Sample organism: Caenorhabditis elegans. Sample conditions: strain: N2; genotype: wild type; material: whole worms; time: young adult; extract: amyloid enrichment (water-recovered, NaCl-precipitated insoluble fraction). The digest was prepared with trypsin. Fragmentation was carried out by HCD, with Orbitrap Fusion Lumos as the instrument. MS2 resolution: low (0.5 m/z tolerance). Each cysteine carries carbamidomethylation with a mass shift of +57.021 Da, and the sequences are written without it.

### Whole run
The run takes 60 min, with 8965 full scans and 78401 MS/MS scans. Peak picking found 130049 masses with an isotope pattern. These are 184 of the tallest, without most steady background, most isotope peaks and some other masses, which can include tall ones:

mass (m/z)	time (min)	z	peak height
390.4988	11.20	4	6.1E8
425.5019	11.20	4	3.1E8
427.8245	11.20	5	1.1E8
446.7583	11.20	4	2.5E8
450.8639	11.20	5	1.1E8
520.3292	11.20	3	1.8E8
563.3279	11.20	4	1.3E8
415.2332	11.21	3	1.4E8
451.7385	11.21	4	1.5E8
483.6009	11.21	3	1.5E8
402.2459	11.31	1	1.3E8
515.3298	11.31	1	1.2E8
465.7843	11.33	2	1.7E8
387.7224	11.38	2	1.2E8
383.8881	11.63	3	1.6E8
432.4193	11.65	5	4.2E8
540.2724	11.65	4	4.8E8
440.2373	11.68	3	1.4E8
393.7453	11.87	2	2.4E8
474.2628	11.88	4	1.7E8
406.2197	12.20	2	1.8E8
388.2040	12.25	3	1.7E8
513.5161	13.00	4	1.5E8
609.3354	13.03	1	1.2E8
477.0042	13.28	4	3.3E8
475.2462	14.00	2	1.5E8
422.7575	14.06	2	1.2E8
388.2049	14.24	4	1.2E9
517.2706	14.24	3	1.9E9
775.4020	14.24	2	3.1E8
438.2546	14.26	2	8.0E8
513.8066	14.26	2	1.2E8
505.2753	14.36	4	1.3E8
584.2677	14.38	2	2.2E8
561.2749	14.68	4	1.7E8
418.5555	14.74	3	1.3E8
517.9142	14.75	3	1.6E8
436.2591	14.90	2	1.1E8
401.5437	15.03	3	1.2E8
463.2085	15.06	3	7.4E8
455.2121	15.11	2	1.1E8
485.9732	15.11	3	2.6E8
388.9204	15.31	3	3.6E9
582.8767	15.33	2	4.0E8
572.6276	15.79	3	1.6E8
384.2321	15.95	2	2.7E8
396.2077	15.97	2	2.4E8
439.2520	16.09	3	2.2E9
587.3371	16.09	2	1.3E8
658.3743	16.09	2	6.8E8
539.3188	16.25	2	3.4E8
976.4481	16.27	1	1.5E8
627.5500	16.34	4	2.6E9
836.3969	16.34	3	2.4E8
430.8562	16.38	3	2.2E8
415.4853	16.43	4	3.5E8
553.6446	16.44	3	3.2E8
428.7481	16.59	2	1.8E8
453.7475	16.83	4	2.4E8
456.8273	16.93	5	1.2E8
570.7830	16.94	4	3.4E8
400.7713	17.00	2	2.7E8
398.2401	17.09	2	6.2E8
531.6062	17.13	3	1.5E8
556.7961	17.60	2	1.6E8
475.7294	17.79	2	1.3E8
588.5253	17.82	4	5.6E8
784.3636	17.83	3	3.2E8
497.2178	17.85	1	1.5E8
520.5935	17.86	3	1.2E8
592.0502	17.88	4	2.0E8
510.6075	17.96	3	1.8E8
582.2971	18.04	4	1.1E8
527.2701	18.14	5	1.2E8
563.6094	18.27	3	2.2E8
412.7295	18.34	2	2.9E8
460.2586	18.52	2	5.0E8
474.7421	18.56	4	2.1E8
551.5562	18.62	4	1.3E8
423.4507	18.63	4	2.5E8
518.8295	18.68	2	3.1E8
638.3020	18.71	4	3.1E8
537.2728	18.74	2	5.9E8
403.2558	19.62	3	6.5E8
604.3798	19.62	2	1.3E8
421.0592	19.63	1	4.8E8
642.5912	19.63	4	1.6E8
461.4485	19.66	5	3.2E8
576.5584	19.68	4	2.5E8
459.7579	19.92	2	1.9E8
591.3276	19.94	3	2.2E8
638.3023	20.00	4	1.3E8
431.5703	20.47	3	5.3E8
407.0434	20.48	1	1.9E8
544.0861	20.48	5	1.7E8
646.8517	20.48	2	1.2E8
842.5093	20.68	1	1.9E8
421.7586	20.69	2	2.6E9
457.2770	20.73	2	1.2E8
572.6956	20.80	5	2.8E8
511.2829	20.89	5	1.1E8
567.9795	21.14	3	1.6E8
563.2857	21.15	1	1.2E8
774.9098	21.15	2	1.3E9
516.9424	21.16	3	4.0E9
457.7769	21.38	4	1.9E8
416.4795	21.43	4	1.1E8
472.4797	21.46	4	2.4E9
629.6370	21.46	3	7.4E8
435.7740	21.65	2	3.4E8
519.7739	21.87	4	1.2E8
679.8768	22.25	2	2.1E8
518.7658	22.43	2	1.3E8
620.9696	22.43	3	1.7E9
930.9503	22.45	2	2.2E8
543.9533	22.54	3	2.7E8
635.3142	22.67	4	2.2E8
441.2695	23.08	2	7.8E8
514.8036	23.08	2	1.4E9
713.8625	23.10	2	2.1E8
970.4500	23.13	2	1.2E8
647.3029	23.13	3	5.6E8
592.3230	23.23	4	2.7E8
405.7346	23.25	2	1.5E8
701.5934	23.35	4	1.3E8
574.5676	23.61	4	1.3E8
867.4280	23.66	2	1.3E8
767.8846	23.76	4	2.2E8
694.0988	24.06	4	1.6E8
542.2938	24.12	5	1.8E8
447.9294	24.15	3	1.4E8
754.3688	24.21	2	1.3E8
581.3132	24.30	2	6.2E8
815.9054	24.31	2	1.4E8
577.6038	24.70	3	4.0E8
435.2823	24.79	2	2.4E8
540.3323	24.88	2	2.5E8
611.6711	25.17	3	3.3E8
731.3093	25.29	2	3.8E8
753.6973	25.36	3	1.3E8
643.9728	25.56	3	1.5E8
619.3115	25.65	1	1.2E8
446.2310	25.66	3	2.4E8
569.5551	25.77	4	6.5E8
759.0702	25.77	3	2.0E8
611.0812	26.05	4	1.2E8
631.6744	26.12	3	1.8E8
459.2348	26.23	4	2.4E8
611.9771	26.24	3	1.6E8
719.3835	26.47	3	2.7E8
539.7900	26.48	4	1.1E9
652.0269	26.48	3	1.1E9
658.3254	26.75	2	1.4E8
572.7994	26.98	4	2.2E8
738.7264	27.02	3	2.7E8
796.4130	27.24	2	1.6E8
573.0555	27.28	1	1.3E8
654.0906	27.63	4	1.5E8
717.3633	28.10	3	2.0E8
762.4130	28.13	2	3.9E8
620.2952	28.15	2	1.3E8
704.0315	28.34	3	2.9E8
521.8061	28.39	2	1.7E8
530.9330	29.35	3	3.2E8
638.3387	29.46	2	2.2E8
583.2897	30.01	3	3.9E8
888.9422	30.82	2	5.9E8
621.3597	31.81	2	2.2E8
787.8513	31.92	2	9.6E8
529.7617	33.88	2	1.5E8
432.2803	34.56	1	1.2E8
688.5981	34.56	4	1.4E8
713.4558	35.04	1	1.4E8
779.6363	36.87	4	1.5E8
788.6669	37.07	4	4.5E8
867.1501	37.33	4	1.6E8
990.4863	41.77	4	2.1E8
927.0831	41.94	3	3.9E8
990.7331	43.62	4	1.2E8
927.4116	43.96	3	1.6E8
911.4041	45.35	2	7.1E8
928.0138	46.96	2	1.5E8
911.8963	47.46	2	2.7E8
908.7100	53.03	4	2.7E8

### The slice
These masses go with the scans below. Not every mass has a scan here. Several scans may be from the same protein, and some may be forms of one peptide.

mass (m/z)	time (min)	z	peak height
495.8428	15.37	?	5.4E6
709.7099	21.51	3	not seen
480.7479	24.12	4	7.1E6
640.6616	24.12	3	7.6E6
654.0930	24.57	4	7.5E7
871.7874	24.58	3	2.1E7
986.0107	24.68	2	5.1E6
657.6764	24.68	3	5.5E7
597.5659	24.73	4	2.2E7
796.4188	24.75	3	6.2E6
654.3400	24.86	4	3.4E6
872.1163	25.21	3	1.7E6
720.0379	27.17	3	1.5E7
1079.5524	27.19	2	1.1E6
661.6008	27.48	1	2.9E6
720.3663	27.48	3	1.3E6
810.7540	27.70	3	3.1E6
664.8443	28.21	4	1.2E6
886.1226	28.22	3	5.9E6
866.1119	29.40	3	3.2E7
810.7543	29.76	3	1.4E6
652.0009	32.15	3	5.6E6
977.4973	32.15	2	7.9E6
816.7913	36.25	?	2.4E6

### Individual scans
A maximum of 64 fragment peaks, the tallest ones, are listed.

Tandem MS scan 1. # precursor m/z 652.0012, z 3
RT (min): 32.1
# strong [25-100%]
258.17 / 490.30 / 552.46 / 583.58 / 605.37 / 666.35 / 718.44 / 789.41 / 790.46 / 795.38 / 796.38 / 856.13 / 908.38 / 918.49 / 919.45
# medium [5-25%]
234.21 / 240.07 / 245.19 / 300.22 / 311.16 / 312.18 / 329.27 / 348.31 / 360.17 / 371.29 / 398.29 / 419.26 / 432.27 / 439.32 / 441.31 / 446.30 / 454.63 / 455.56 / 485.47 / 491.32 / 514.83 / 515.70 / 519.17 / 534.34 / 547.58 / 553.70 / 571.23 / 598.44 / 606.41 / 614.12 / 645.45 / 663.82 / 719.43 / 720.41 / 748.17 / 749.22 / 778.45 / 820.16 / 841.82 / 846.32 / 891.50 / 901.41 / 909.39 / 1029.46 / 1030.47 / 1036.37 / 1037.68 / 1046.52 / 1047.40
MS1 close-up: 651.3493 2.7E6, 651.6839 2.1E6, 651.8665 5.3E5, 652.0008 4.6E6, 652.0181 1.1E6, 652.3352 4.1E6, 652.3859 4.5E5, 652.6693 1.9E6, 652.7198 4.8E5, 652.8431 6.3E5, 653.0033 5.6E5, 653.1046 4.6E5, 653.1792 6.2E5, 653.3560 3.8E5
Interpretation: [Gln->pyro-Glu]-QAQKINELQEALDAANSK
Conf.: confident, 99%
Labelled peaks: 605.37 y6 | 795.38 b7 | 718.44 y7 | 789.41 y8 | 918.49 y9 | 796.38 b7 iso1 | 490.30 y5 | 552.46 b5 | 583.58 b10^2 | 908.38 b8 | 919.45 y9 iso1 | 790.46 y8 iso1 | 666.35 b6 | 419.26 y4 | 311.16 b3 | 606.41 y6 iso1 | 348.31 y3 | 719.43 y7 iso1 | 909.39 b8 iso1 | 1046.52 y10 | 778.45 b7-NH3 | 398.29 b7^2 | 891.50 b8-NH3 | 491.32 y5 iso1 | 234.21 y2 | 439.32 b4 | 534.34 b5-H2O | 1047.40 y10 iso1

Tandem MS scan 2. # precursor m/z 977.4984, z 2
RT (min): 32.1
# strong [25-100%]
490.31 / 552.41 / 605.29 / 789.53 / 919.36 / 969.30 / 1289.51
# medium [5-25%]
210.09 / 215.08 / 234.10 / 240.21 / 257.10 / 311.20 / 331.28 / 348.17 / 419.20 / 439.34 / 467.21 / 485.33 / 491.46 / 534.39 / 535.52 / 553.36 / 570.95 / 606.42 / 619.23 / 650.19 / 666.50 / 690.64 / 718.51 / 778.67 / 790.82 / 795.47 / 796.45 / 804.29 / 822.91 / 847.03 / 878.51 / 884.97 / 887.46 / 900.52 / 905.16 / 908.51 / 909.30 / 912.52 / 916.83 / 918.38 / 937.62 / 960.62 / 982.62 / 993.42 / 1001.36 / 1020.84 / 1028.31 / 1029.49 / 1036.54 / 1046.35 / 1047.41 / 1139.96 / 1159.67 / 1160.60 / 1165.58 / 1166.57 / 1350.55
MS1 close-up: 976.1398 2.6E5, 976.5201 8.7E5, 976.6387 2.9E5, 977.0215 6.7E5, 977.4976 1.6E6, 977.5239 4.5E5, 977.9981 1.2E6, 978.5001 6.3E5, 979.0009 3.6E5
Same neutral mass as scan 1, at another charge and at about the same time. The peaks in common include scan 1's y2, y3, y4, y5, y6, y7, y8 and y9.
Interpretation: [Gln->pyro-Glu]-QAQKINELQEALDAANSK
Conf.: confident, 99%
Labelled peaks: 552.41 b5 | 490.31 y5 | 605.29 y6 | 789.53 y8 | 534.39 b5-H2O | 348.17 y3 | 553.36 b5 iso1 | 439.34 b4 | 419.20 y4 | 1159.67 y11 | 491.46 y5 iso1 | 311.20 b3 | 795.47 b7 | 718.51 y7 | 918.38 y9 | 1036.54 b9 | 606.42 y6 iso1 | 666.50 b6 | 234.10 y2 | 908.51 b8 | 331.28 y3-NH3 | 796.45 b7 iso1 | 1165.58 b10 | 900.52 y9-H2O | 619.23 b11^2

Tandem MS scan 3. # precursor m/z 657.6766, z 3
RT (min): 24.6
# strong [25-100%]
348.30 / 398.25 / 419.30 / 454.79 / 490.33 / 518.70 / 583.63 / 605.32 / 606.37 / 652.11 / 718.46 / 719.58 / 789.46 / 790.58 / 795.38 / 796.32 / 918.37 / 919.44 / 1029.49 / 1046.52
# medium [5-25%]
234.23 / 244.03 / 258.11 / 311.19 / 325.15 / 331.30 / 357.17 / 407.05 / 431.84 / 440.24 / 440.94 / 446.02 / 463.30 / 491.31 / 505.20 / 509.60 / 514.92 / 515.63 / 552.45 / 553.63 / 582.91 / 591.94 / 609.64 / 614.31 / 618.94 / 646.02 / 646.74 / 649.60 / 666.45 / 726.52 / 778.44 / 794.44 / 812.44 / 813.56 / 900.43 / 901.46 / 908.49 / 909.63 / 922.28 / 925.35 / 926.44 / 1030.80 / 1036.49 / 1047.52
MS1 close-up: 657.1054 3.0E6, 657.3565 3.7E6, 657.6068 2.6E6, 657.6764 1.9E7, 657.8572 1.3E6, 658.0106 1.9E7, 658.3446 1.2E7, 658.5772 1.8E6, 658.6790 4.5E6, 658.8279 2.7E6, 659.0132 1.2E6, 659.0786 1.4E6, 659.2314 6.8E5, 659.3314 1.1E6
Relative to scan 2, the neutral mass is about 17.03 Da heavier. Shared peaks include that scan's y2, y3, y4, y5, y6, y7, y8 and y9.
Interpretation: QAQKINELQEALDAANSK
Conf.: confident, 99%
Labelled peaks: 605.32 y6 | 718.46 y7 | 918.37 y9 | 789.46 y8 | 652.11 prec-H2O^3 | 490.33 y5 | 919.44 y9 iso1 | 790.58 y8 iso1 | 719.58 y7 iso1 | 1046.52 y10 | 348.30 y3 | 1029.49 y10-NH3 | 419.30 y4 | 606.37 y6 iso1 | 463.30 b8^2 | 1047.52 y10 iso1 | 311.19 b3-NH3 | 582.91 b10-H2O^2 | 812.44 b7 or b15^2 | 234.23 y2 | 491.31 y5 iso1 | 666.45 b6-NH3 | 794.44 b7-H2O | 407.05 b7^2 | 591.94 b10^2 | 901.46 y9-NH3 | 922.28 y17^2

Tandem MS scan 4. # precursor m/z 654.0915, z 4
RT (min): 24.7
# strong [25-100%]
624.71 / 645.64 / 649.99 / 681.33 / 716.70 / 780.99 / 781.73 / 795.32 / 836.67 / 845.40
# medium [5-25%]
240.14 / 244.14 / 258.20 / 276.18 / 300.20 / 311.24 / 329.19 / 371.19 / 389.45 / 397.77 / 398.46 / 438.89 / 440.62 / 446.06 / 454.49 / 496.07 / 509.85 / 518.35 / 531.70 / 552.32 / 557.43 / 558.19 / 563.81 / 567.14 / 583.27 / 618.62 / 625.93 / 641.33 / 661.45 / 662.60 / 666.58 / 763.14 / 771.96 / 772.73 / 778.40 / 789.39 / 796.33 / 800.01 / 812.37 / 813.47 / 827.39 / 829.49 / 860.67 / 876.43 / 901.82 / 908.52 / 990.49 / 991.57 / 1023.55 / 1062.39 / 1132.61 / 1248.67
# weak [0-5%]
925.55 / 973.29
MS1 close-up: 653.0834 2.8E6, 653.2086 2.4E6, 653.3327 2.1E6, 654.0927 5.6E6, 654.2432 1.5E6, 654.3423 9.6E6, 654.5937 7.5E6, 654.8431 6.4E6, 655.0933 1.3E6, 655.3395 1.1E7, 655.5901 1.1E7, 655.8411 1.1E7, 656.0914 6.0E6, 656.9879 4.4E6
Compared with scan 3, this peptide measures about 642.33 Da heavier. Shifted by that mass: that scan's y2 to 876.43 (y8 here), y3 to 990.49 (y9 here), y5 to 1132.61 (y11 here).
Interpretation: QAQKINELQEALDAANSKNASLEK
Conf.: confident, 99%
Labelled peaks: 649.99 prec-H2O^4 | 716.70 y14^2 | 681.33 y13^2 | 845.40 y16^2 | 624.71 y12^2 | 780.99 y15^2 | 795.32 b7-NH3 | 567.14 y11^2 | 876.43 y8 | 438.89 y8^2 | 258.20 y2-H2O | 771.96 y15-H2O^2 | 763.14 y21^3 | 796.33 b7-NH3 iso1 | 552.32 b5-NH3 | 496.07 y9^2 | 812.37 b7 or b15^2 | 311.24 b3-NH3 | 789.39 y7 | 454.49 y13^3 or b8-H2O^2 | 661.45 y6 | 276.18 y2 | 908.52 b8-NH3 | 300.20 a3 | 990.49 y9 | 563.81 y16^3 | 371.19 y3-H2O | 1132.61 y11 | 925.55 b8

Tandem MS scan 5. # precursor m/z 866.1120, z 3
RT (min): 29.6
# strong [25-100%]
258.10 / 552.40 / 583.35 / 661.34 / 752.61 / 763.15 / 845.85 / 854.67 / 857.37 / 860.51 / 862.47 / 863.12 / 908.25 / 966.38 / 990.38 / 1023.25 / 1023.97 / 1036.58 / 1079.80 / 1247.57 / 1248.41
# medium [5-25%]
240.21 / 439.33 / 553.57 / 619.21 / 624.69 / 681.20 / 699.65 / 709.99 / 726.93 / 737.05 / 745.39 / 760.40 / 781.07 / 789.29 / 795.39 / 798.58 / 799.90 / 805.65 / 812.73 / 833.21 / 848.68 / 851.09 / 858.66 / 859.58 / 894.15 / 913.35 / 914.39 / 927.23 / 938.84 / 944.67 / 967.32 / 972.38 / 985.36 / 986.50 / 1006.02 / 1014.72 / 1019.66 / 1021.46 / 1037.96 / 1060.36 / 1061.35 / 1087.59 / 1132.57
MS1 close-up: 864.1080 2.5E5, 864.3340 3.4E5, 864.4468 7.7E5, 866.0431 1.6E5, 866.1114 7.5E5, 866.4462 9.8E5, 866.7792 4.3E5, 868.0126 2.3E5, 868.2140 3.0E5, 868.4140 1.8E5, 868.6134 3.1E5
Against scan 4, the neutral mass is about 17.02 Da lighter. The peaks in common include that scan's y6, y7, y9, y11, y12^2, y13^2, y15^2 and y21^3.
Interpretation: [Gln->pyro-Glu]-QAQKINELQEALDAANSKNASLEK
Conf.: confident, 99%
Labelled peaks: 1023.25 y19^2 | 1079.80 y20^2 | 966.38 y18^2 | 583.35 b10^2 | 552.40 b5 | 990.38 y9 | 763.15 y21^3 | 1036.58 b9 | 1247.57 y12 | 1248.41 y12 iso1 | 661.34 y6 | 795.39 b7 | 439.33 b4 | 1061.35 y10 or b20^2 | 805.65 y22^3 | 681.20 y13^2 | 1132.57 y11 | 624.69 y12^2 | 781.07 y15^2 | 789.29 y7 | 553.57 b5 iso1

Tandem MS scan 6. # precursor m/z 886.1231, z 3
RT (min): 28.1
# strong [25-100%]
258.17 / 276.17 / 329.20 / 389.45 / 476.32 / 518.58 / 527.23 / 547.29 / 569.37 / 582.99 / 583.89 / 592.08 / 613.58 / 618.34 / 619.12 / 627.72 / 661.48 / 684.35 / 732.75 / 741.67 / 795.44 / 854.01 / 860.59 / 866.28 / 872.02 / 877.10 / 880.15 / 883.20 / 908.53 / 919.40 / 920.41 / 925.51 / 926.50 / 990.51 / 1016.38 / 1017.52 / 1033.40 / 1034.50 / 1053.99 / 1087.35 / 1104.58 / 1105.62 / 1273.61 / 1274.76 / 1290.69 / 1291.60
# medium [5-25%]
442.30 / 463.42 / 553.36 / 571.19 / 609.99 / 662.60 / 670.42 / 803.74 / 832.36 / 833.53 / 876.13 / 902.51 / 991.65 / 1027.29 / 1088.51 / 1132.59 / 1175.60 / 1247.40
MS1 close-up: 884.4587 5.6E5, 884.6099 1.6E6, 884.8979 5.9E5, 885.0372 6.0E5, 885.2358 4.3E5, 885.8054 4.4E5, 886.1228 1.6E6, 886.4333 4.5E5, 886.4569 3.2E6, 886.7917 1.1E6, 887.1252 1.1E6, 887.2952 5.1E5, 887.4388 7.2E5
Compared with scan 4, this peptide measures about 43.01 Da heavier. Shared peaks include scan 4's b8, y2 and y6. Moved by the same mass: scan 4's y7 to 832.36, y8 to 919.40, y9 to 1033.40, y11 to 1175.60.
Interpretation: QAQKINELQEALDAANSK[Carbamyl]NASLEK
Conf.: fairly confident, 90%
Labelled peaks: 592.08 b10^2 | 627.72 b11^2 | 866.28 y16^2 | 1104.58 y10 | 1033.40 y9 | 661.48 y6 | 1290.69 y12 | 741.67 b13^2 | 476.32 y4 | 1034.50 y9 iso1 | 1291.60 y12 iso1 | 925.51 b8 | 1105.62 y10 iso1 | 547.29 y5 | 569.37 b5 | 1273.61 y12-NH3 | 276.17 y2 | 919.40 y8 | 684.35 b12^2 | 1274.76 y12-NH3 iso1 | 880.15 prec-H2O^3 | 389.45 y3 | 1175.60 y11 | 803.74 b15-H2O^2 | 662.60 y6 iso1 | 832.36 y7 | 463.42 b8^2 | 902.51 y8-NH3

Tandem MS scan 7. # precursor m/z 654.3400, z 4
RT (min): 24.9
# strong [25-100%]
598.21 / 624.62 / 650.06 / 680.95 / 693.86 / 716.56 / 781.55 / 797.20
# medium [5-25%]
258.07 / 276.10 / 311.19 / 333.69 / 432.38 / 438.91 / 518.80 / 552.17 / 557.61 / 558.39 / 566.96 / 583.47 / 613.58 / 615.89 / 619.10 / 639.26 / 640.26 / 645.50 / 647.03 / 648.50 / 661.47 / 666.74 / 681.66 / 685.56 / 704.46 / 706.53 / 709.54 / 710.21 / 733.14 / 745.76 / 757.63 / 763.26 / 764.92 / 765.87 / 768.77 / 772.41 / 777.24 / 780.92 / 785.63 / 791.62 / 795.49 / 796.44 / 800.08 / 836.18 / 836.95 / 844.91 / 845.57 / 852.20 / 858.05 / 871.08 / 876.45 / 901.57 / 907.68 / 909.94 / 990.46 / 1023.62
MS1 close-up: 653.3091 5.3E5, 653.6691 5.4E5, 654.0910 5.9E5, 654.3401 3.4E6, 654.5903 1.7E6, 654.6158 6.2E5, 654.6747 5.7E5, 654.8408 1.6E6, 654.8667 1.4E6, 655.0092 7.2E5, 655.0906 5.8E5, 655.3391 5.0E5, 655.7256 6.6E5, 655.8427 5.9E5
Against scan 4, this peptide measures about 0.99 Da heavier. Recurring here: that scan's y9, y11^2, y12^2, y13^2, y14^2, y15^2, y16^2 and y21^3.
Interpretation: QAQKIN[Deamidated]ELQEALDAANSKNASLEK
Conf.: fairly confident, 85%
Close rivals: Q[Deamidated]AQKINELQEALDAANSKNASLEK (doubtful, 5%)
Localization is not certain.
Labelled peaks, taking the likeliest candidate: 650.06 prec-H2O^4 | 716.56 y14^2 | 624.62 y12^2 | 680.95 y13^2 | 566.96 y11^2 | 780.92 y15^2 | 844.91 y16^2 | 796.44 b7-NH3 | 795.49 b7-H2O | 438.91 y8^2 | 901.57 y17^2 | 311.19 b3-NH3 | 763.26 y21^3 | 661.47 y6 | 990.46 y9 | 876.45 y8 | 276.10 y2 | 1023.62 y19^2

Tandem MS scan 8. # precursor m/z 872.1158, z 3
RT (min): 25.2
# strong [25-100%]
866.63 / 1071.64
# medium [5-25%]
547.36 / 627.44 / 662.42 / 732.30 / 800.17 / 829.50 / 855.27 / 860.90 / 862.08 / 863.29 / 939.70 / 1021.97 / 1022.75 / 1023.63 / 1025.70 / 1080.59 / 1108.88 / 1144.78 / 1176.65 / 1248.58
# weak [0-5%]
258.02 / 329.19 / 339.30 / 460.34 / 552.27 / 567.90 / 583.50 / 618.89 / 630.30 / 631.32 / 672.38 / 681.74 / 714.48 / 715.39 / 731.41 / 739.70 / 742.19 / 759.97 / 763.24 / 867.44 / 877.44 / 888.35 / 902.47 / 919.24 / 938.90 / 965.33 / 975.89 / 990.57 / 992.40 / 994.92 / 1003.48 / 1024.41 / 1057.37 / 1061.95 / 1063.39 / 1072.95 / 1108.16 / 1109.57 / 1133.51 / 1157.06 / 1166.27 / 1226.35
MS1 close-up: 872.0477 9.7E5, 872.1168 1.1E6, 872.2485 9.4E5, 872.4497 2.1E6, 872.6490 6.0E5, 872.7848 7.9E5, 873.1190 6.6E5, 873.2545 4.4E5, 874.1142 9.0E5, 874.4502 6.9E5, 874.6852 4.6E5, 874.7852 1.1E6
Against scan 6, the neutral mass is about 42.02 Da lighter. The peaks in common include that scan's y5. Moved by the same mass: that scan's y8 to 877.44, y11 to 1133.51, y12 to 1248.58.
Interpretation: QAQKINELQEALDAANSKN[Deamidated]ASLEK
Conf.: leaning, 75%
Labelled peaks: 860.90 b16-H2O^2 or b16-NH3^2 | 662.42 y6 | 1248.58 y12 | 547.36 y5 | 1133.51 y11 | 877.44 y8

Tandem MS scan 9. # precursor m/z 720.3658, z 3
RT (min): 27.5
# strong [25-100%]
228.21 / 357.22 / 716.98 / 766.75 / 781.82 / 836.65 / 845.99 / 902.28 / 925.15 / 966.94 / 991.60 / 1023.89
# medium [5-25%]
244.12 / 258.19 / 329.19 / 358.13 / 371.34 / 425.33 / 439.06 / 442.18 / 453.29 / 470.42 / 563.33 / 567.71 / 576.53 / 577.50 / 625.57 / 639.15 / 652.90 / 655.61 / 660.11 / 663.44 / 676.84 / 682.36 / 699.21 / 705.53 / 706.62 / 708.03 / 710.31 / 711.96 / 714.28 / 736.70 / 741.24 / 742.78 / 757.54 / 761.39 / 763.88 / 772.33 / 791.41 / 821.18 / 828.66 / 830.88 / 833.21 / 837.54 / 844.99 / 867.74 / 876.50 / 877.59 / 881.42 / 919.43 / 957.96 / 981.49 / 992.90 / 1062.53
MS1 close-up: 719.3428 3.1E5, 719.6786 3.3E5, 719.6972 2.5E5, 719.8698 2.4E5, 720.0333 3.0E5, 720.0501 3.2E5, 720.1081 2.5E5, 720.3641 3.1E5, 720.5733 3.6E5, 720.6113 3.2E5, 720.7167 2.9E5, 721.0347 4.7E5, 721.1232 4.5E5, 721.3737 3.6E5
Relative to scan 7, the neutral mass is about 455.26 Da lighter. Recurring here: that scan's y8, y14^2 and y19^2.
Interpretation: INELQEALDAAN[Deamidated]SKNASLEK
Conf.: tentative, 60%
Close rivals: INELQEALDAANSKN[Deamidated]ASLEK (doubtful, 35%)
Localization is not certain.
Labelled peaks, taking the likeliest candidate: 716.98 y14^2 | 781.82 y15^2 | 357.22 b3 | 902.28 y17^2 | 966.94 y18^2 | 1023.89 y19^2 | 228.21 b2 | 836.65 y16-H2O^2 | 991.60 y9 | 876.50 y8 | 453.29 b4-NH3 | 258.19 y2-H2O | 470.42 b4 | 877.59 y8 iso1 | 358.13 b3 iso1 | 329.19 a3 | 1062.53 y10 | 567.71 y11^2

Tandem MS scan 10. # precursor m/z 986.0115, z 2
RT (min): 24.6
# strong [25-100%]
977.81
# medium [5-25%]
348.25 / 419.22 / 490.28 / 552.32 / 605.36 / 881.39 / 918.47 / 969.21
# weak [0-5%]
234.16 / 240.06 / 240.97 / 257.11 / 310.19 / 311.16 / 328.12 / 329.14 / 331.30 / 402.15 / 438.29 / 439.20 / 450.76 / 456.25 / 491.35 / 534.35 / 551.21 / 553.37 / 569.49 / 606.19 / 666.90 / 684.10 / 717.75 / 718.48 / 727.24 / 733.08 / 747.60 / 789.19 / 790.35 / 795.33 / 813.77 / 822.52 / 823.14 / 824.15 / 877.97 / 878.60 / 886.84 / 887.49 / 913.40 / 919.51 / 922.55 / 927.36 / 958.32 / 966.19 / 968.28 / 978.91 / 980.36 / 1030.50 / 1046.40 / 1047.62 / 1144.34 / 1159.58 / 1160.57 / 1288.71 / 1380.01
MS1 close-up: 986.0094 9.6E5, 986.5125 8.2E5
Same neutral mass as scan 3, in a different charge state and at about the same time. Recurring here: scan 3's y2, y3, y4, y5, y6, y7 and y9.
Interpretation: QAQKINELQEALDAANSK
Conf.: confident, 99%
Labelled peaks: 490.28 y5 | 348.25 y3 | 419.22 y4 | 552.32 b5-NH3 | 605.36 y6 | 918.47 y9 | 822.52 y15^2 | 328.12 b3 | 438.29 b4-H2O | 311.16 b3-NH3 | 491.35 y5 iso1 | 919.51 y9 iso1 | 718.48 y7 | 456.25 b4 | 795.33 b7-NH3 | 569.49 b5 | 1288.71 y12 | 234.16 y2 | 310.19 b3-H2O | 1159.58 y11 | 402.15 y4-NH3

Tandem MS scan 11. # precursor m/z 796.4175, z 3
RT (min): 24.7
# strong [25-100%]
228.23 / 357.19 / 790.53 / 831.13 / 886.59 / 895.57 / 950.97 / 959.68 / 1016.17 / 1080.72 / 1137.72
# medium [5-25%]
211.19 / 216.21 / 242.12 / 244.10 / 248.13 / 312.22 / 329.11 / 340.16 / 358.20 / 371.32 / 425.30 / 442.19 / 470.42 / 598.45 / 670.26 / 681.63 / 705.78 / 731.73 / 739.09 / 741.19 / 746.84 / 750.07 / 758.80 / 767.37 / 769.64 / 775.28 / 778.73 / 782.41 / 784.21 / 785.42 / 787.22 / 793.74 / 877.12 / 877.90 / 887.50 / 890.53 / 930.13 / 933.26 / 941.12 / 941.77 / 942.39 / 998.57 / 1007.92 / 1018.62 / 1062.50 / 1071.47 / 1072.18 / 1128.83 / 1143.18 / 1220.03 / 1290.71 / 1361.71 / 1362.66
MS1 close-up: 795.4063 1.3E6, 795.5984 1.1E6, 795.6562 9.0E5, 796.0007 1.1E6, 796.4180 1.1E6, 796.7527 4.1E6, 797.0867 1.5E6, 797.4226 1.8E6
Interpretation: INELQEALDAANSKNASLEKTK
Conf.: confident, 99%
Labelled peaks: 959.68 y18^2 | 1016.17 y19^2 | 895.57 y17^2 | 831.13 y16^2 | 1080.72 y20^2 | 357.19 b3 | 1137.72 y21^2 | 228.23 b2 | 790.53 prec-H2O^3 | 886.59 y17-H2O^2 | 681.63 y13^2 | 739.09 y14^2 | 890.53 y8 | 1128.83 y21-H2O^2 | 470.42 b4 | 340.16 b3-NH3 | 211.19 b2-NH3 | 329.11 a3 | 598.45 b5 | 248.13 y2 | 358.20 b3 iso1 | 942.39 b18^2 | 1018.62 y9 | 1290.71 y12 | 1361.71 y13 | 442.19 a4 | 998.57 a9 | 933.26 b18-H2O^2

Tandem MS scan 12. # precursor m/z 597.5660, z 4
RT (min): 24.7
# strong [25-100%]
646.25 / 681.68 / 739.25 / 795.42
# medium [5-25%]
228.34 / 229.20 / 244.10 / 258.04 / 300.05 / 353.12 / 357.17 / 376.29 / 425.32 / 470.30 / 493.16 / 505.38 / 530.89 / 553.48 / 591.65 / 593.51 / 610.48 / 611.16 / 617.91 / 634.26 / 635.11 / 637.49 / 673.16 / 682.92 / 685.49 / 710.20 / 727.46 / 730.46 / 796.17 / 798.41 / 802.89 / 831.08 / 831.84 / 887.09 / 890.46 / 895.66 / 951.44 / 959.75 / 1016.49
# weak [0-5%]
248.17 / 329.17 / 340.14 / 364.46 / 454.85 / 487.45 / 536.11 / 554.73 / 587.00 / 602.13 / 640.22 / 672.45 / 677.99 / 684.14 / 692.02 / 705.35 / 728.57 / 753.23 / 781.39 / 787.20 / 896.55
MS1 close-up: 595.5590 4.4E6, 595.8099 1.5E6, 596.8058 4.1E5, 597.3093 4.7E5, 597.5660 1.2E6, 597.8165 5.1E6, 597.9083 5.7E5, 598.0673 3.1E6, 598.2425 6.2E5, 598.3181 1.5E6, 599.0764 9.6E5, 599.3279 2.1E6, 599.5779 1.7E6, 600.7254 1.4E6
The same neutral mass as scan 11, in a different charge state and at about the same time. The peaks in common include that scan's y2, y8, y13^2, y14^2, y16^2, y17^2, y18^2 and y19^2.
Interpretation: INELQEALDAANSKNASLEKTK
Conf.: confident, 99%
Labelled peaks: 739.25 y14^2 | 681.68 y13^2 | 646.25 y12^2 | 795.42 y15^2 | 895.66 y17^2 | 831.08 y16^2 | 357.17 b3 | 727.46 b6 | 553.48 y10^2 | 798.41 b7 | 1016.49 y19^2 | 610.48 y11^2 | 959.75 y18^2 | 890.46 y8 | 505.38 y4 | 470.30 b4 | 685.49 b13^2 | 376.29 y3 | 248.17 y2 | 329.17 a3 | 781.39 b7-NH3 | 705.35 y6 | 728.57 b6 iso1 | 340.14 b3-NH3

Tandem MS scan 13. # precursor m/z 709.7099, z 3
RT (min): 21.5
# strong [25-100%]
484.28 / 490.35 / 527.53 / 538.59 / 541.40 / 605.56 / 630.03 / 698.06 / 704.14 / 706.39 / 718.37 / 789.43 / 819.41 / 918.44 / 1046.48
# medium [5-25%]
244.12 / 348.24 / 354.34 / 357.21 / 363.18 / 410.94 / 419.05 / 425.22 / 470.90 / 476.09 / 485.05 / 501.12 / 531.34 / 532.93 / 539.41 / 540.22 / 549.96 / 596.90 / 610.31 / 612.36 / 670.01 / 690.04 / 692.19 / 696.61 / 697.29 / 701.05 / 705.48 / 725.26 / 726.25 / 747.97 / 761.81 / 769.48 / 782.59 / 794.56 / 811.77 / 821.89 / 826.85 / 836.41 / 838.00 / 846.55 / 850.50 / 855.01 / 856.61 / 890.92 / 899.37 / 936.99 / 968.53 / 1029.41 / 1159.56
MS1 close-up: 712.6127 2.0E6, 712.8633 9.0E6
Against scan 10, this peptide measures about 156.10 Da heavier. Recurring here: that scan's y3, y5, y7, y9 and y11. Moved by the same mass: that scan's b3 to 484.28 (b4 here), b4 to 612.36 (b5 here).
Interpretation: RQAQKINELQEALDAANSK
Conf.: confident, 99%
Labelled peaks: 605.56 b10^2 | 918.44 y9 | 789.43 y8 | 541.40 b9^2 | 1046.48 y10 | 718.37 y7 | 484.28 b4 | 490.35 y5 | 819.41 b14^2 | 670.01 b11^2 | 705.48 b12^2 | 855.01 b15^2 | 348.24 y3 | 612.36 b5 | 968.53 b8 | 1159.56 y11

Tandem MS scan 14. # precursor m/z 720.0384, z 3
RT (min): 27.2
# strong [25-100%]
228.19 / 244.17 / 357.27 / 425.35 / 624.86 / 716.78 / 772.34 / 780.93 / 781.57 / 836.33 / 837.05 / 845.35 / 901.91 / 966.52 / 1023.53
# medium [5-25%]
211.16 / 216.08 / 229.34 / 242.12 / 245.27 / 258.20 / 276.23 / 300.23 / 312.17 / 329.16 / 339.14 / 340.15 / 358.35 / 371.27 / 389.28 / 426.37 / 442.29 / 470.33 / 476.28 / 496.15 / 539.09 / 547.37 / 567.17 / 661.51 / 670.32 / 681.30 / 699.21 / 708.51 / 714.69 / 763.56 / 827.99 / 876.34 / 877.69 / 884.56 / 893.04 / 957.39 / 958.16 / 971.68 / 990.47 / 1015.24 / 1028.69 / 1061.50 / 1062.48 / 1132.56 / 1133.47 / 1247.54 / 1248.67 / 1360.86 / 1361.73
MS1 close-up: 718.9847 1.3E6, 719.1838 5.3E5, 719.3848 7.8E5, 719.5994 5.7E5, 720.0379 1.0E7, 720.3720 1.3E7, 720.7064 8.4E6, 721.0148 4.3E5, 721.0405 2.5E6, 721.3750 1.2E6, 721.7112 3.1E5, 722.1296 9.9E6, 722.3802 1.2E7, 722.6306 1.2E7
Against scan 11, the neutral mass is about 229.14 Da lighter. Shared peaks include that scan's b2, b3 and b4. Moved by the same mass, divided by the ion's charge: scan 11's y8 to 661.51 (y6 here), y12 to 1061.50 (y10 here), y13 to 1132.56 (y11 here), y13^2 to 567.17 (y11^2 here), y16^2 to 716.78 (y14^2 here).
Interpretation: INELQEALDAANSKNASLEK
Conf.: confident, 99%
Labelled peaks: 901.91 y17^2 | 845.35 y16^2 | 357.27 b3 | 716.78 y14^2 | 228.19 b2 | 780.93 y15^2 | 681.30 y13^2 | 1132.56 y11 | 990.47 y9 | 567.17 y11^2 | 258.20 y2-H2O | 1247.54 y12 | 329.16 a3 | 1133.47 y11 iso1 | 340.15 b3-NH3 | 1061.50 y10 | 661.51 y6 | 211.16 b2-NH3 | 470.33 b4 | 1361.73 y13 iso1 | 276.23 y2 | 1360.86 y13 | 476.28 y4 | 876.34 y8 | 358.35 b3 iso1 | 371.27 y3-H2O | 1062.48 y10 iso1 | 547.37 y5 | 442.29 a4 | 389.28 y3 | 339.14 b3-H2O

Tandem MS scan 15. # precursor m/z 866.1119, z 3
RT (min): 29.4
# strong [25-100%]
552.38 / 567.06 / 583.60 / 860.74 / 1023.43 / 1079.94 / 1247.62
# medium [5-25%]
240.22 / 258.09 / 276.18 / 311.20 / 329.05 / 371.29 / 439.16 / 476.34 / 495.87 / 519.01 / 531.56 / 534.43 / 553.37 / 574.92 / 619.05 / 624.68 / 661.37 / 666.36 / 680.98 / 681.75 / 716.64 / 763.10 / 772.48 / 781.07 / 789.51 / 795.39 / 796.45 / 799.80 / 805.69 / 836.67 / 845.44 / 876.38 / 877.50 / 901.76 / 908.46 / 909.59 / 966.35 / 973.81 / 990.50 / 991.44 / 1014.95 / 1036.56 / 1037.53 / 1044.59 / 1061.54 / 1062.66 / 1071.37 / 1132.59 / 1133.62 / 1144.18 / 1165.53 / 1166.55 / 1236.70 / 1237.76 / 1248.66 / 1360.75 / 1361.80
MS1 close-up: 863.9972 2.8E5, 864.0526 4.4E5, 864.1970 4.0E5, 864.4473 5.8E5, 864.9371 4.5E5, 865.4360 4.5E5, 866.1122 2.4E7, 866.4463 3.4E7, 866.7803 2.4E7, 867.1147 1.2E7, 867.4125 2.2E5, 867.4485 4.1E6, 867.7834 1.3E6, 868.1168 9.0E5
The same precursor as scan 5 and at about the same time. Recurring here: that scan's y12, y12^2, y13^2, y15^2, y18^2, y19^2, y20^2 and y22^3.
Interpretation: [Gln->pyro-Glu]-QAQKINELQEALDAANSKNASLEK
Conf.: confident, 99%
Labelled peaks: 1023.43 y19^2 | 567.06 y11^2 | 552.38 b5 | 1079.94 y20^2 | 583.60 b10^2 | 1247.62 y12 | 1061.54 y10 | 990.50 y9 | 795.39 b7 | 901.76 y17^2 | 311.20 b3 | 1248.66 y12 iso1 | 716.64 y14^2 | 531.56 y10^2 | 258.09 y2-H2O | 908.46 b8 | 624.68 y12^2 | 1132.59 y11 | 439.16 b4 | 519.01 b9^2 | 619.05 b11^2 | 276.18 y2 | 876.38 y8 | 1036.56 b9 | 1360.75 y13 | 553.37 b5 iso1 | 1165.53 b10 | 680.98 y13^2 | 1236.70 b11 | 495.87 y9^2 | 661.37 y6 | 1062.66 y10 iso1 | 476.34 y4 | 991.44 y9 iso1 | 781.07 y15^2 | 966.35 y18^2 | 1133.62 y11 iso1 | 1237.76 b11 iso1 | 796.45 b7 iso1 | 666.36 b6 | 1361.80 y13 iso1 | 909.59 b8 iso1 | 877.50 y8 iso1 | 371.29 y3-H2O | 1044.59 y10-NH3 | 1166.55 b10 iso1 | 789.51 y7 | 1037.53 b9 iso1 | 805.69 y22^3

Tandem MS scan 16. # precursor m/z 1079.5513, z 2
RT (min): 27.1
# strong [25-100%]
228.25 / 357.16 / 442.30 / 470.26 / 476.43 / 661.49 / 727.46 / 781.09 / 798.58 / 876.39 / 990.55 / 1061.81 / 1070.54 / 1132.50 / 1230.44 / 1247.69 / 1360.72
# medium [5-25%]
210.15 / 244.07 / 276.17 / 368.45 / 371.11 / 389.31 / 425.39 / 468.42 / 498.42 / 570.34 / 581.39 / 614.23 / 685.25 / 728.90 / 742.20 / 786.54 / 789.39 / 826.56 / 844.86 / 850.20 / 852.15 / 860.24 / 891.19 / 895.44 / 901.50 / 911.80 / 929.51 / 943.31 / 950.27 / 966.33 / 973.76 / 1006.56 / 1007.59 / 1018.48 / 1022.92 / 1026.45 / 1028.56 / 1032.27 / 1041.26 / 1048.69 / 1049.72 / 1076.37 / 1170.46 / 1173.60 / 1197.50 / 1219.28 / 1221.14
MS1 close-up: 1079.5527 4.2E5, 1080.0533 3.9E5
The same neutral mass as scan 14, at another charge and at about the same time. Recurring here: that scan's y8, y9, y10, y11, y12, y13, y15^2 and y17^2.
Interpretation: INELQEALDAANSKNASLEK
Conf.: confident, 99%
Labelled peaks: 1247.69 y12 | 357.16 b3 | 1070.54 prec-H2O^2 | 1360.72 y13 | 1061.81 y10 | 1132.50 y11 | 798.58 b7 | 990.55 y9 | 228.25 b2 | 661.49 y6 | 781.09 y15^2 | 876.39 y8 | 476.43 y4 | 470.26 b4 | 727.46 b6 | 442.30 a4 | 210.15 b2-H2O | 276.17 y2 | 389.31 y3 | 570.34 a5 | 581.39 b5-NH3 | 789.39 y7 | 901.50 y17^2 | 966.33 y18^2 | 1026.45 b9

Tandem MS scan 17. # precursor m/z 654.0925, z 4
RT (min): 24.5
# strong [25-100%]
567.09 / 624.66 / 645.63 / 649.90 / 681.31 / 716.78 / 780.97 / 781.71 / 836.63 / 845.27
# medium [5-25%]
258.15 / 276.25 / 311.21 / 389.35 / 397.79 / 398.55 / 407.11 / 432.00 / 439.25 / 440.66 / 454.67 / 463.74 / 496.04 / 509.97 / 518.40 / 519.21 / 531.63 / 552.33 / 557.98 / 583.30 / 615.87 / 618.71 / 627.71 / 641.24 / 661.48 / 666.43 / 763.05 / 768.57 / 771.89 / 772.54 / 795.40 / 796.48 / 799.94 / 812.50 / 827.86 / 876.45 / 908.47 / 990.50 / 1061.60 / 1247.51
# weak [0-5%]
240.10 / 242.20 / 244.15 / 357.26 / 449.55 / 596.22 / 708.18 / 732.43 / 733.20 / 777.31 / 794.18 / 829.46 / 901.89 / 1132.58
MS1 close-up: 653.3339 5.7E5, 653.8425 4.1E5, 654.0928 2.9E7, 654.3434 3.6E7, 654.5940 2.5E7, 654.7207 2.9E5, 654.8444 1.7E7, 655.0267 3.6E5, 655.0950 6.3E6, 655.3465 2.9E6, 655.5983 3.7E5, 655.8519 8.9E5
The same precursor as scan 4 and at about the same time. Shared peaks include scan 4's y9, y11, y11^2, y12^2, y13^2, y14^2, y15^2 and y16^2.
Interpretation: QAQKINELQEALDAANSKNASLEK
Conf.: confident, 99%
Labelled peaks: 649.90 prec-H2O^4 | 716.78 y14^2 | 624.66 y12^2 | 681.31 y13^2 | 845.27 y16^2 | 780.97 y15^2 | 567.09 y11^2 | 795.40 b7-NH3 | 258.15 y2-H2O | 552.33 b5-NH3 | 812.50 b7 or b15^2 | 311.21 b3-NH3 | 389.35 y3 | 771.89 y15-H2O^2 | 796.48 b7-NH3 iso1 | 908.47 b8-NH3 | 990.50 y9 | 1247.51 y12 | 666.43 b6-NH3 | 276.25 y2 | 661.48 y6 | 1061.60 y10 | 876.45 y8 | 1132.58 y11

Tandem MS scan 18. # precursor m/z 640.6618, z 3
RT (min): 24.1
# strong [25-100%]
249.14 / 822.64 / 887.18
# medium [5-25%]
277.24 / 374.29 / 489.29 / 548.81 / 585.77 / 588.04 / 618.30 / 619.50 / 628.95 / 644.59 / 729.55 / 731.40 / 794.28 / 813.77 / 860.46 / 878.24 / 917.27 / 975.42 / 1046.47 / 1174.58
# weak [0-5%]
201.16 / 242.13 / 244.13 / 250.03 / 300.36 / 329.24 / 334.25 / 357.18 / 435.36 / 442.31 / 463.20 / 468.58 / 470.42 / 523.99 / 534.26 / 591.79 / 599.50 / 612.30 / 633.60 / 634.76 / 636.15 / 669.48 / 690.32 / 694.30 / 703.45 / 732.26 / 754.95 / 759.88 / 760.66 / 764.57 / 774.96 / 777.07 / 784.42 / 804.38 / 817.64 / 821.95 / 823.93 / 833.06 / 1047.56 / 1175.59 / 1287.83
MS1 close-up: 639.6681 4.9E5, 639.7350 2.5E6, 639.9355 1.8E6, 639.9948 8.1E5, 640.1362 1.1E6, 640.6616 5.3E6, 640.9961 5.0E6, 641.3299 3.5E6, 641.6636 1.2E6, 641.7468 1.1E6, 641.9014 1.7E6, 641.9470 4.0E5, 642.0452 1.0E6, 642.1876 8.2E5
Interpretation: FEGEGLLKADELEDAKR
Conf.: confident, 99%
Labelled peaks: 822.64 y15^2 | 249.14 a2 | 887.18 y16^2 | 729.55 y13^2 | 277.24 b2 | 1046.47 y9 | 644.59 y11^2 | 878.24 y16-H2O^2 | 588.04 y10^2 | 975.42 y8 | 1174.58 y10 | 489.29 y4 | 731.40 y6 | 618.30 y5 | 374.29 y3 | 860.46 y7 | 334.25 b3 | 1287.83 y11 | 1047.56 y9 iso1 | 463.20 b4 | 1175.59 y10 iso1

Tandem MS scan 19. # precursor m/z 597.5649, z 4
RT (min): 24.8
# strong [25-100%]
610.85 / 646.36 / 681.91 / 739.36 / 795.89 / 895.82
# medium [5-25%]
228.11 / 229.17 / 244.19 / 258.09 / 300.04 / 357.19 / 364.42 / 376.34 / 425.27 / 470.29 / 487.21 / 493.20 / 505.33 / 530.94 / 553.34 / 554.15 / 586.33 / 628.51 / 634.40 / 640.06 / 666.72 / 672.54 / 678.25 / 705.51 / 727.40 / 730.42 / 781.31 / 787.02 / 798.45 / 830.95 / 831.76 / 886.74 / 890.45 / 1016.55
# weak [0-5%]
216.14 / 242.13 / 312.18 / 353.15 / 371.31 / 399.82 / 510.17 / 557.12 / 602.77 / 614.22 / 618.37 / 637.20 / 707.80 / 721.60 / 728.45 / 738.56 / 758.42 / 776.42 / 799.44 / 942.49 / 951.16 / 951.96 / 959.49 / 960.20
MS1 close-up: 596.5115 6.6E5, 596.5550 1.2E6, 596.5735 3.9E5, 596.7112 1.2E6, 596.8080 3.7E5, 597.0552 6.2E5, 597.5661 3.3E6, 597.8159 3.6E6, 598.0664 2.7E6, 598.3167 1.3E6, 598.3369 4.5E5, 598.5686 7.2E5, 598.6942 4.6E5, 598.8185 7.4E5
The same neutral mass as scan 11, in a different charge state and at about the same time. Recurring here: scan 11's b2, b3, b4, y8, y14^2, y16^2, y17^2 and y18^2.
Interpretation: INELQEALDAANSKNASLEKTK
Conf.: confident, 99%
Labelled peaks: 739.36 y14^2 | 795.89 y15^2 | 895.82 y17^2 | 357.19 b3 | 553.34 y10^2 | 727.40 b6 | 830.95 y16^2 | 798.45 b7 | 228.11 b2 | 705.51 y6 | 470.29 b4 | 376.34 y3 | 505.33 y4 | 890.45 y8 | 618.37 y5 | 728.45 b6 iso1 | 799.44 b7 iso1 | 959.49 y18^2 | 776.42 y7

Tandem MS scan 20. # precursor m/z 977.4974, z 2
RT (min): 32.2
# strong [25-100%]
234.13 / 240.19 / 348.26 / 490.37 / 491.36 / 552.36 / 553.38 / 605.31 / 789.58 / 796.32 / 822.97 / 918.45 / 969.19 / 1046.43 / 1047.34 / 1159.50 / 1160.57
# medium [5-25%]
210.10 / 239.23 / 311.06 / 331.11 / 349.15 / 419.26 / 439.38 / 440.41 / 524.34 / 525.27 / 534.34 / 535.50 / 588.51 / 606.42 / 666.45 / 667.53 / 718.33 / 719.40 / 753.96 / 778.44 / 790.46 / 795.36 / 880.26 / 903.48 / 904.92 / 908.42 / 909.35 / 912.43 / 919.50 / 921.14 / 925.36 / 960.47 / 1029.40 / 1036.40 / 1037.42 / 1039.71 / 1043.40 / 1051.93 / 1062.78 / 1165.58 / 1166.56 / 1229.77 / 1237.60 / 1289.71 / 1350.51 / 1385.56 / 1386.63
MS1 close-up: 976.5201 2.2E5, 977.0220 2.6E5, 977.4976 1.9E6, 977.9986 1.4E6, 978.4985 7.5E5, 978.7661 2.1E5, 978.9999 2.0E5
The same neutral mass as scan 1, in a different charge state and at about the same time. Shared peaks include scan 1's y3, y4, y5, y6, y7, y8, y9 and y10.
Interpretation: [Gln->pyro-Glu]-QAQKINELQEALDAANSK
Conf.: confident, 99%
Labelled peaks: 552.36 b5 | 490.37 y5 | 605.31 y6 | 348.26 y3 | 553.38 b5 iso1 | 918.45 y9 | 1159.50 y11 | 234.13 y2 | 1046.43 y10 | 789.58 y8 | 419.26 y4 | 311.06 b3 | 524.34 a5 | 919.50 y9 iso1 | 331.11 y3-NH3 | 795.36 b7 | 534.34 b5-H2O | 439.38 b4 | 1029.40 y10-NH3 | 1036.40 b9 | 666.45 b6 | 1165.58 b10 | 908.42 b8 | 606.42 y6 iso1 | 718.33 y7 | 1166.56 b10 iso1 | 778.44 b7-NH3

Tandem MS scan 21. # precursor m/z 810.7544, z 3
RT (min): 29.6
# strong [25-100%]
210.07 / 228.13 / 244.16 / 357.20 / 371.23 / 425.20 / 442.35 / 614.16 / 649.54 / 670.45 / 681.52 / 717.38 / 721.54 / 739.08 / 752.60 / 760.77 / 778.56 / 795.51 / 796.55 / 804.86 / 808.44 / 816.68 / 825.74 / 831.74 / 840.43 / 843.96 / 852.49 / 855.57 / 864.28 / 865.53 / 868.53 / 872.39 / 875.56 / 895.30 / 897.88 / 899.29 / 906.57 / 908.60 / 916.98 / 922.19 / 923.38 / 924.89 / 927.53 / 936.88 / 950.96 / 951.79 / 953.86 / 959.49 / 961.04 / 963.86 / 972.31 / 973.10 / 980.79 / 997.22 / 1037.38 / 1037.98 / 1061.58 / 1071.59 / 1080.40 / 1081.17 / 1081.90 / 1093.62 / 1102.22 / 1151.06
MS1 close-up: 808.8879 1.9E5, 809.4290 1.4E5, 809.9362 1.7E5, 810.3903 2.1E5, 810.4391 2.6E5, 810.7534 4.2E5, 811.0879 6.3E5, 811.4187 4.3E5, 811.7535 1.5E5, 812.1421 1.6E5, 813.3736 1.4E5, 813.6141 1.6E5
Interpretation: INELQEALDAANSKNASLEKTK[Carbamyl]
Conf.: doubtful, 20%
Close rivals: INELQEALDAANSK[Carbamyl]NASLEKTK (doubtful, 10%); INELQEALDAANSKNASLEK[Carbamyl]TK (doubtful, 5%)
Localization is not certain.
Labelled peaks, taking the likeliest candidate: 357.20 b3 | 228.13 b2 | 916.98 y17^2 | 1102.22 y20^2 | 852.49 y16^2 | 1037.98 y19^2 | 804.86 prec-H2O^3 | 760.77 y14^2 | 1061.58 y9 | 442.35 a4

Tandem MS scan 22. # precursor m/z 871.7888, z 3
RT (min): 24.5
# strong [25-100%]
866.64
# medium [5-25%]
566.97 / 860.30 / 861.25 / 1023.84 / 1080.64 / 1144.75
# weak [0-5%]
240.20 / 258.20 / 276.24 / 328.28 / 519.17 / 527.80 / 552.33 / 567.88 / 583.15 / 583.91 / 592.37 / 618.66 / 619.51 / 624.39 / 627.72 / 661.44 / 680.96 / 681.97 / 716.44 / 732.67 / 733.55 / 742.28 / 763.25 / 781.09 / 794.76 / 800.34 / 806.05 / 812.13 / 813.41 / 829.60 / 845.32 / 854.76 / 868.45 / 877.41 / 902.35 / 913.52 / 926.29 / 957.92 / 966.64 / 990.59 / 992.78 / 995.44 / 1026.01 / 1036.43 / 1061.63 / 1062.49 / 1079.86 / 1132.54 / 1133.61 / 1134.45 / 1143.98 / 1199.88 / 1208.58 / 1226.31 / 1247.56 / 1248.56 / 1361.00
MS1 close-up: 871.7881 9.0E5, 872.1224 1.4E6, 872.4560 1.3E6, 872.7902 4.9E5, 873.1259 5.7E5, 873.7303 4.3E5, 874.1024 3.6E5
The same neutral mass as scan 17, in a different charge state and at about the same time. The peaks in common include scan 17's y2, y6, y9, y10, y12^2, y13^2, y14^2 and y15^2.
Interpretation: QAQKINELQEALDAANSKNASLEK
Conf.: confident, 99%
Labelled peaks: 861.25 b16-NH3^2 | 860.30 b16-H2O^2 | 1061.63 y10 | 990.59 y9 | 276.24 y2 | 661.44 y6 | 624.39 y12^2 | 781.09 y15^2 | 680.96 y13^2 | 258.20 y2-H2O | 328.28 b3 | 552.33 b5-NH3 | 1062.49 y10 iso1 | 716.44 y14^2

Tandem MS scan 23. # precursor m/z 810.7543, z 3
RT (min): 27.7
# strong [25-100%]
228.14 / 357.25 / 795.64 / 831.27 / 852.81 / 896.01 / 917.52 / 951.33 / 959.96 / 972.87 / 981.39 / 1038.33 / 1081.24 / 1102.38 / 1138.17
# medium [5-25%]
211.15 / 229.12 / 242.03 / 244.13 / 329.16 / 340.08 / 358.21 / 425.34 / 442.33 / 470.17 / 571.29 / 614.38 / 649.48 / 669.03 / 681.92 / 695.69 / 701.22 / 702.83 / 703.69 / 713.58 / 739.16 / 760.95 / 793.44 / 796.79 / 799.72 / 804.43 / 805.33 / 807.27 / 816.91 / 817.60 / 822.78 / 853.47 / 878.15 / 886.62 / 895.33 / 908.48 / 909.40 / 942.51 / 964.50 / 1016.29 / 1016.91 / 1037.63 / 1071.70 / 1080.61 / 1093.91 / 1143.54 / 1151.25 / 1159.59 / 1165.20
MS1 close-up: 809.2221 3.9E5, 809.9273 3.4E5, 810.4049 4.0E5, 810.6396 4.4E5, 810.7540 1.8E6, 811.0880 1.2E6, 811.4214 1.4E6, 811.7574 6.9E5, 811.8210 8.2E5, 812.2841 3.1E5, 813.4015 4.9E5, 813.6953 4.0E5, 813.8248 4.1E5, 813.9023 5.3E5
Interpretation: INELQEALDAANSK[Carbamyl]NASLEKTK
Conf.: doubtful, 15%
Close rivals: INELQEALDAANSKNASLEKTK[Carbamyl] (doubtful, 15%); INELQEALDAANSKNASLEK[Carbamyl]TK (doubtful, 5%)
Localization is not certain.
Labelled peaks, taking the likeliest candidate: 357.25 b3 | 981.39 y18^2 | 228.14 b2 | 1102.38 y20^2 | 852.81 y16^2 | 1037.63 y19^2 | 1080.61 b10-NH3 | 211.15 b2-NH3 | 358.21 b3 iso1 | 340.08 b3-NH3 | 329.16 a3 | 470.17 b4 | 702.83 y13^2 | 816.91 y15^2

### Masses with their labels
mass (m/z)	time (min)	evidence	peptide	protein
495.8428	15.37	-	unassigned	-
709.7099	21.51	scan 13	RQAQKINELQEALDAANSK	unc-54
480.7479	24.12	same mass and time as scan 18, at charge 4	FEGEGLLKADELEDAKR	unc-54
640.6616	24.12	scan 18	FEGEGLLKADELEDAKR	unc-54
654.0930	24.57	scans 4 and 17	QAQKINELQEALDAANSKNASLEK	unc-54
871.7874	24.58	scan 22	QAQKINELQEALDAANSKNASLEK	unc-54
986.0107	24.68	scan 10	QAQKINELQEALDAANSK	unc-54
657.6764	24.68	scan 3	QAQKINELQEALDAANSK	unc-54
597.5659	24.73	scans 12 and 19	INELQEALDAANSKNASLEKTK	unc-54
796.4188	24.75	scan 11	INELQEALDAANSKNASLEKTK	unc-54
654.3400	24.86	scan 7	QAQKIN[Deamidated]ELQEALDAANSKNASLEK (site uncertain)	unc-54
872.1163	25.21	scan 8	QAQKINELQEALDAANSKN[Deamidated]ASLEK (uncertain)	unc-54, if the peptide is right
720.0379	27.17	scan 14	INELQEALDAANSKNASLEK	unc-54
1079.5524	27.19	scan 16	INELQEALDAANSKNASLEK	unc-54
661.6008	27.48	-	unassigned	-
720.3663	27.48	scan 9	INELQEALDAAN[Deamidated]SKNASLEK (site uncertain)	unc-54
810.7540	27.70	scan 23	INELQEALDAANSK[Carbamyl]NASLEKTK (only a guess)	unc-54, if the peptide is right
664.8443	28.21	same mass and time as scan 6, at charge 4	QAQKINELQEALDAANSK[Carbamyl]NASLEK	unc-54
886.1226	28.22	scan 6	QAQKINELQEALDAANSK[Carbamyl]NASLEK	unc-54
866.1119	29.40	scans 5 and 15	[Gln->pyro-Glu]-QAQKINELQEALDAANSKNASLEK	unc-54
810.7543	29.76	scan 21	INELQEALDAANSKNASLEKTK[Carbamyl] (only a guess)	unc-54, if the peptide is right
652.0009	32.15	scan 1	[Gln->pyro-Glu]-QAQKINELQEALDAANSK	unc-54
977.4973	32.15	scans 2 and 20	[Gln->pyro-Glu]-QAQKINELQEALDAANSK	unc-54
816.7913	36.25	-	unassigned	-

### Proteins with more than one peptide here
- Scans 1, 2, 3, 4, 5, 6, 7, 9, 10, 11, 12, 13, 14, 15, 16, 17, 18, 19, 20 and 22: 6 peptides of Myosin-4 (unc-54, P02566). These scans cover residues 1384-1427 of its 1963 residues. Scans 8, 21 and 23 may belong here too.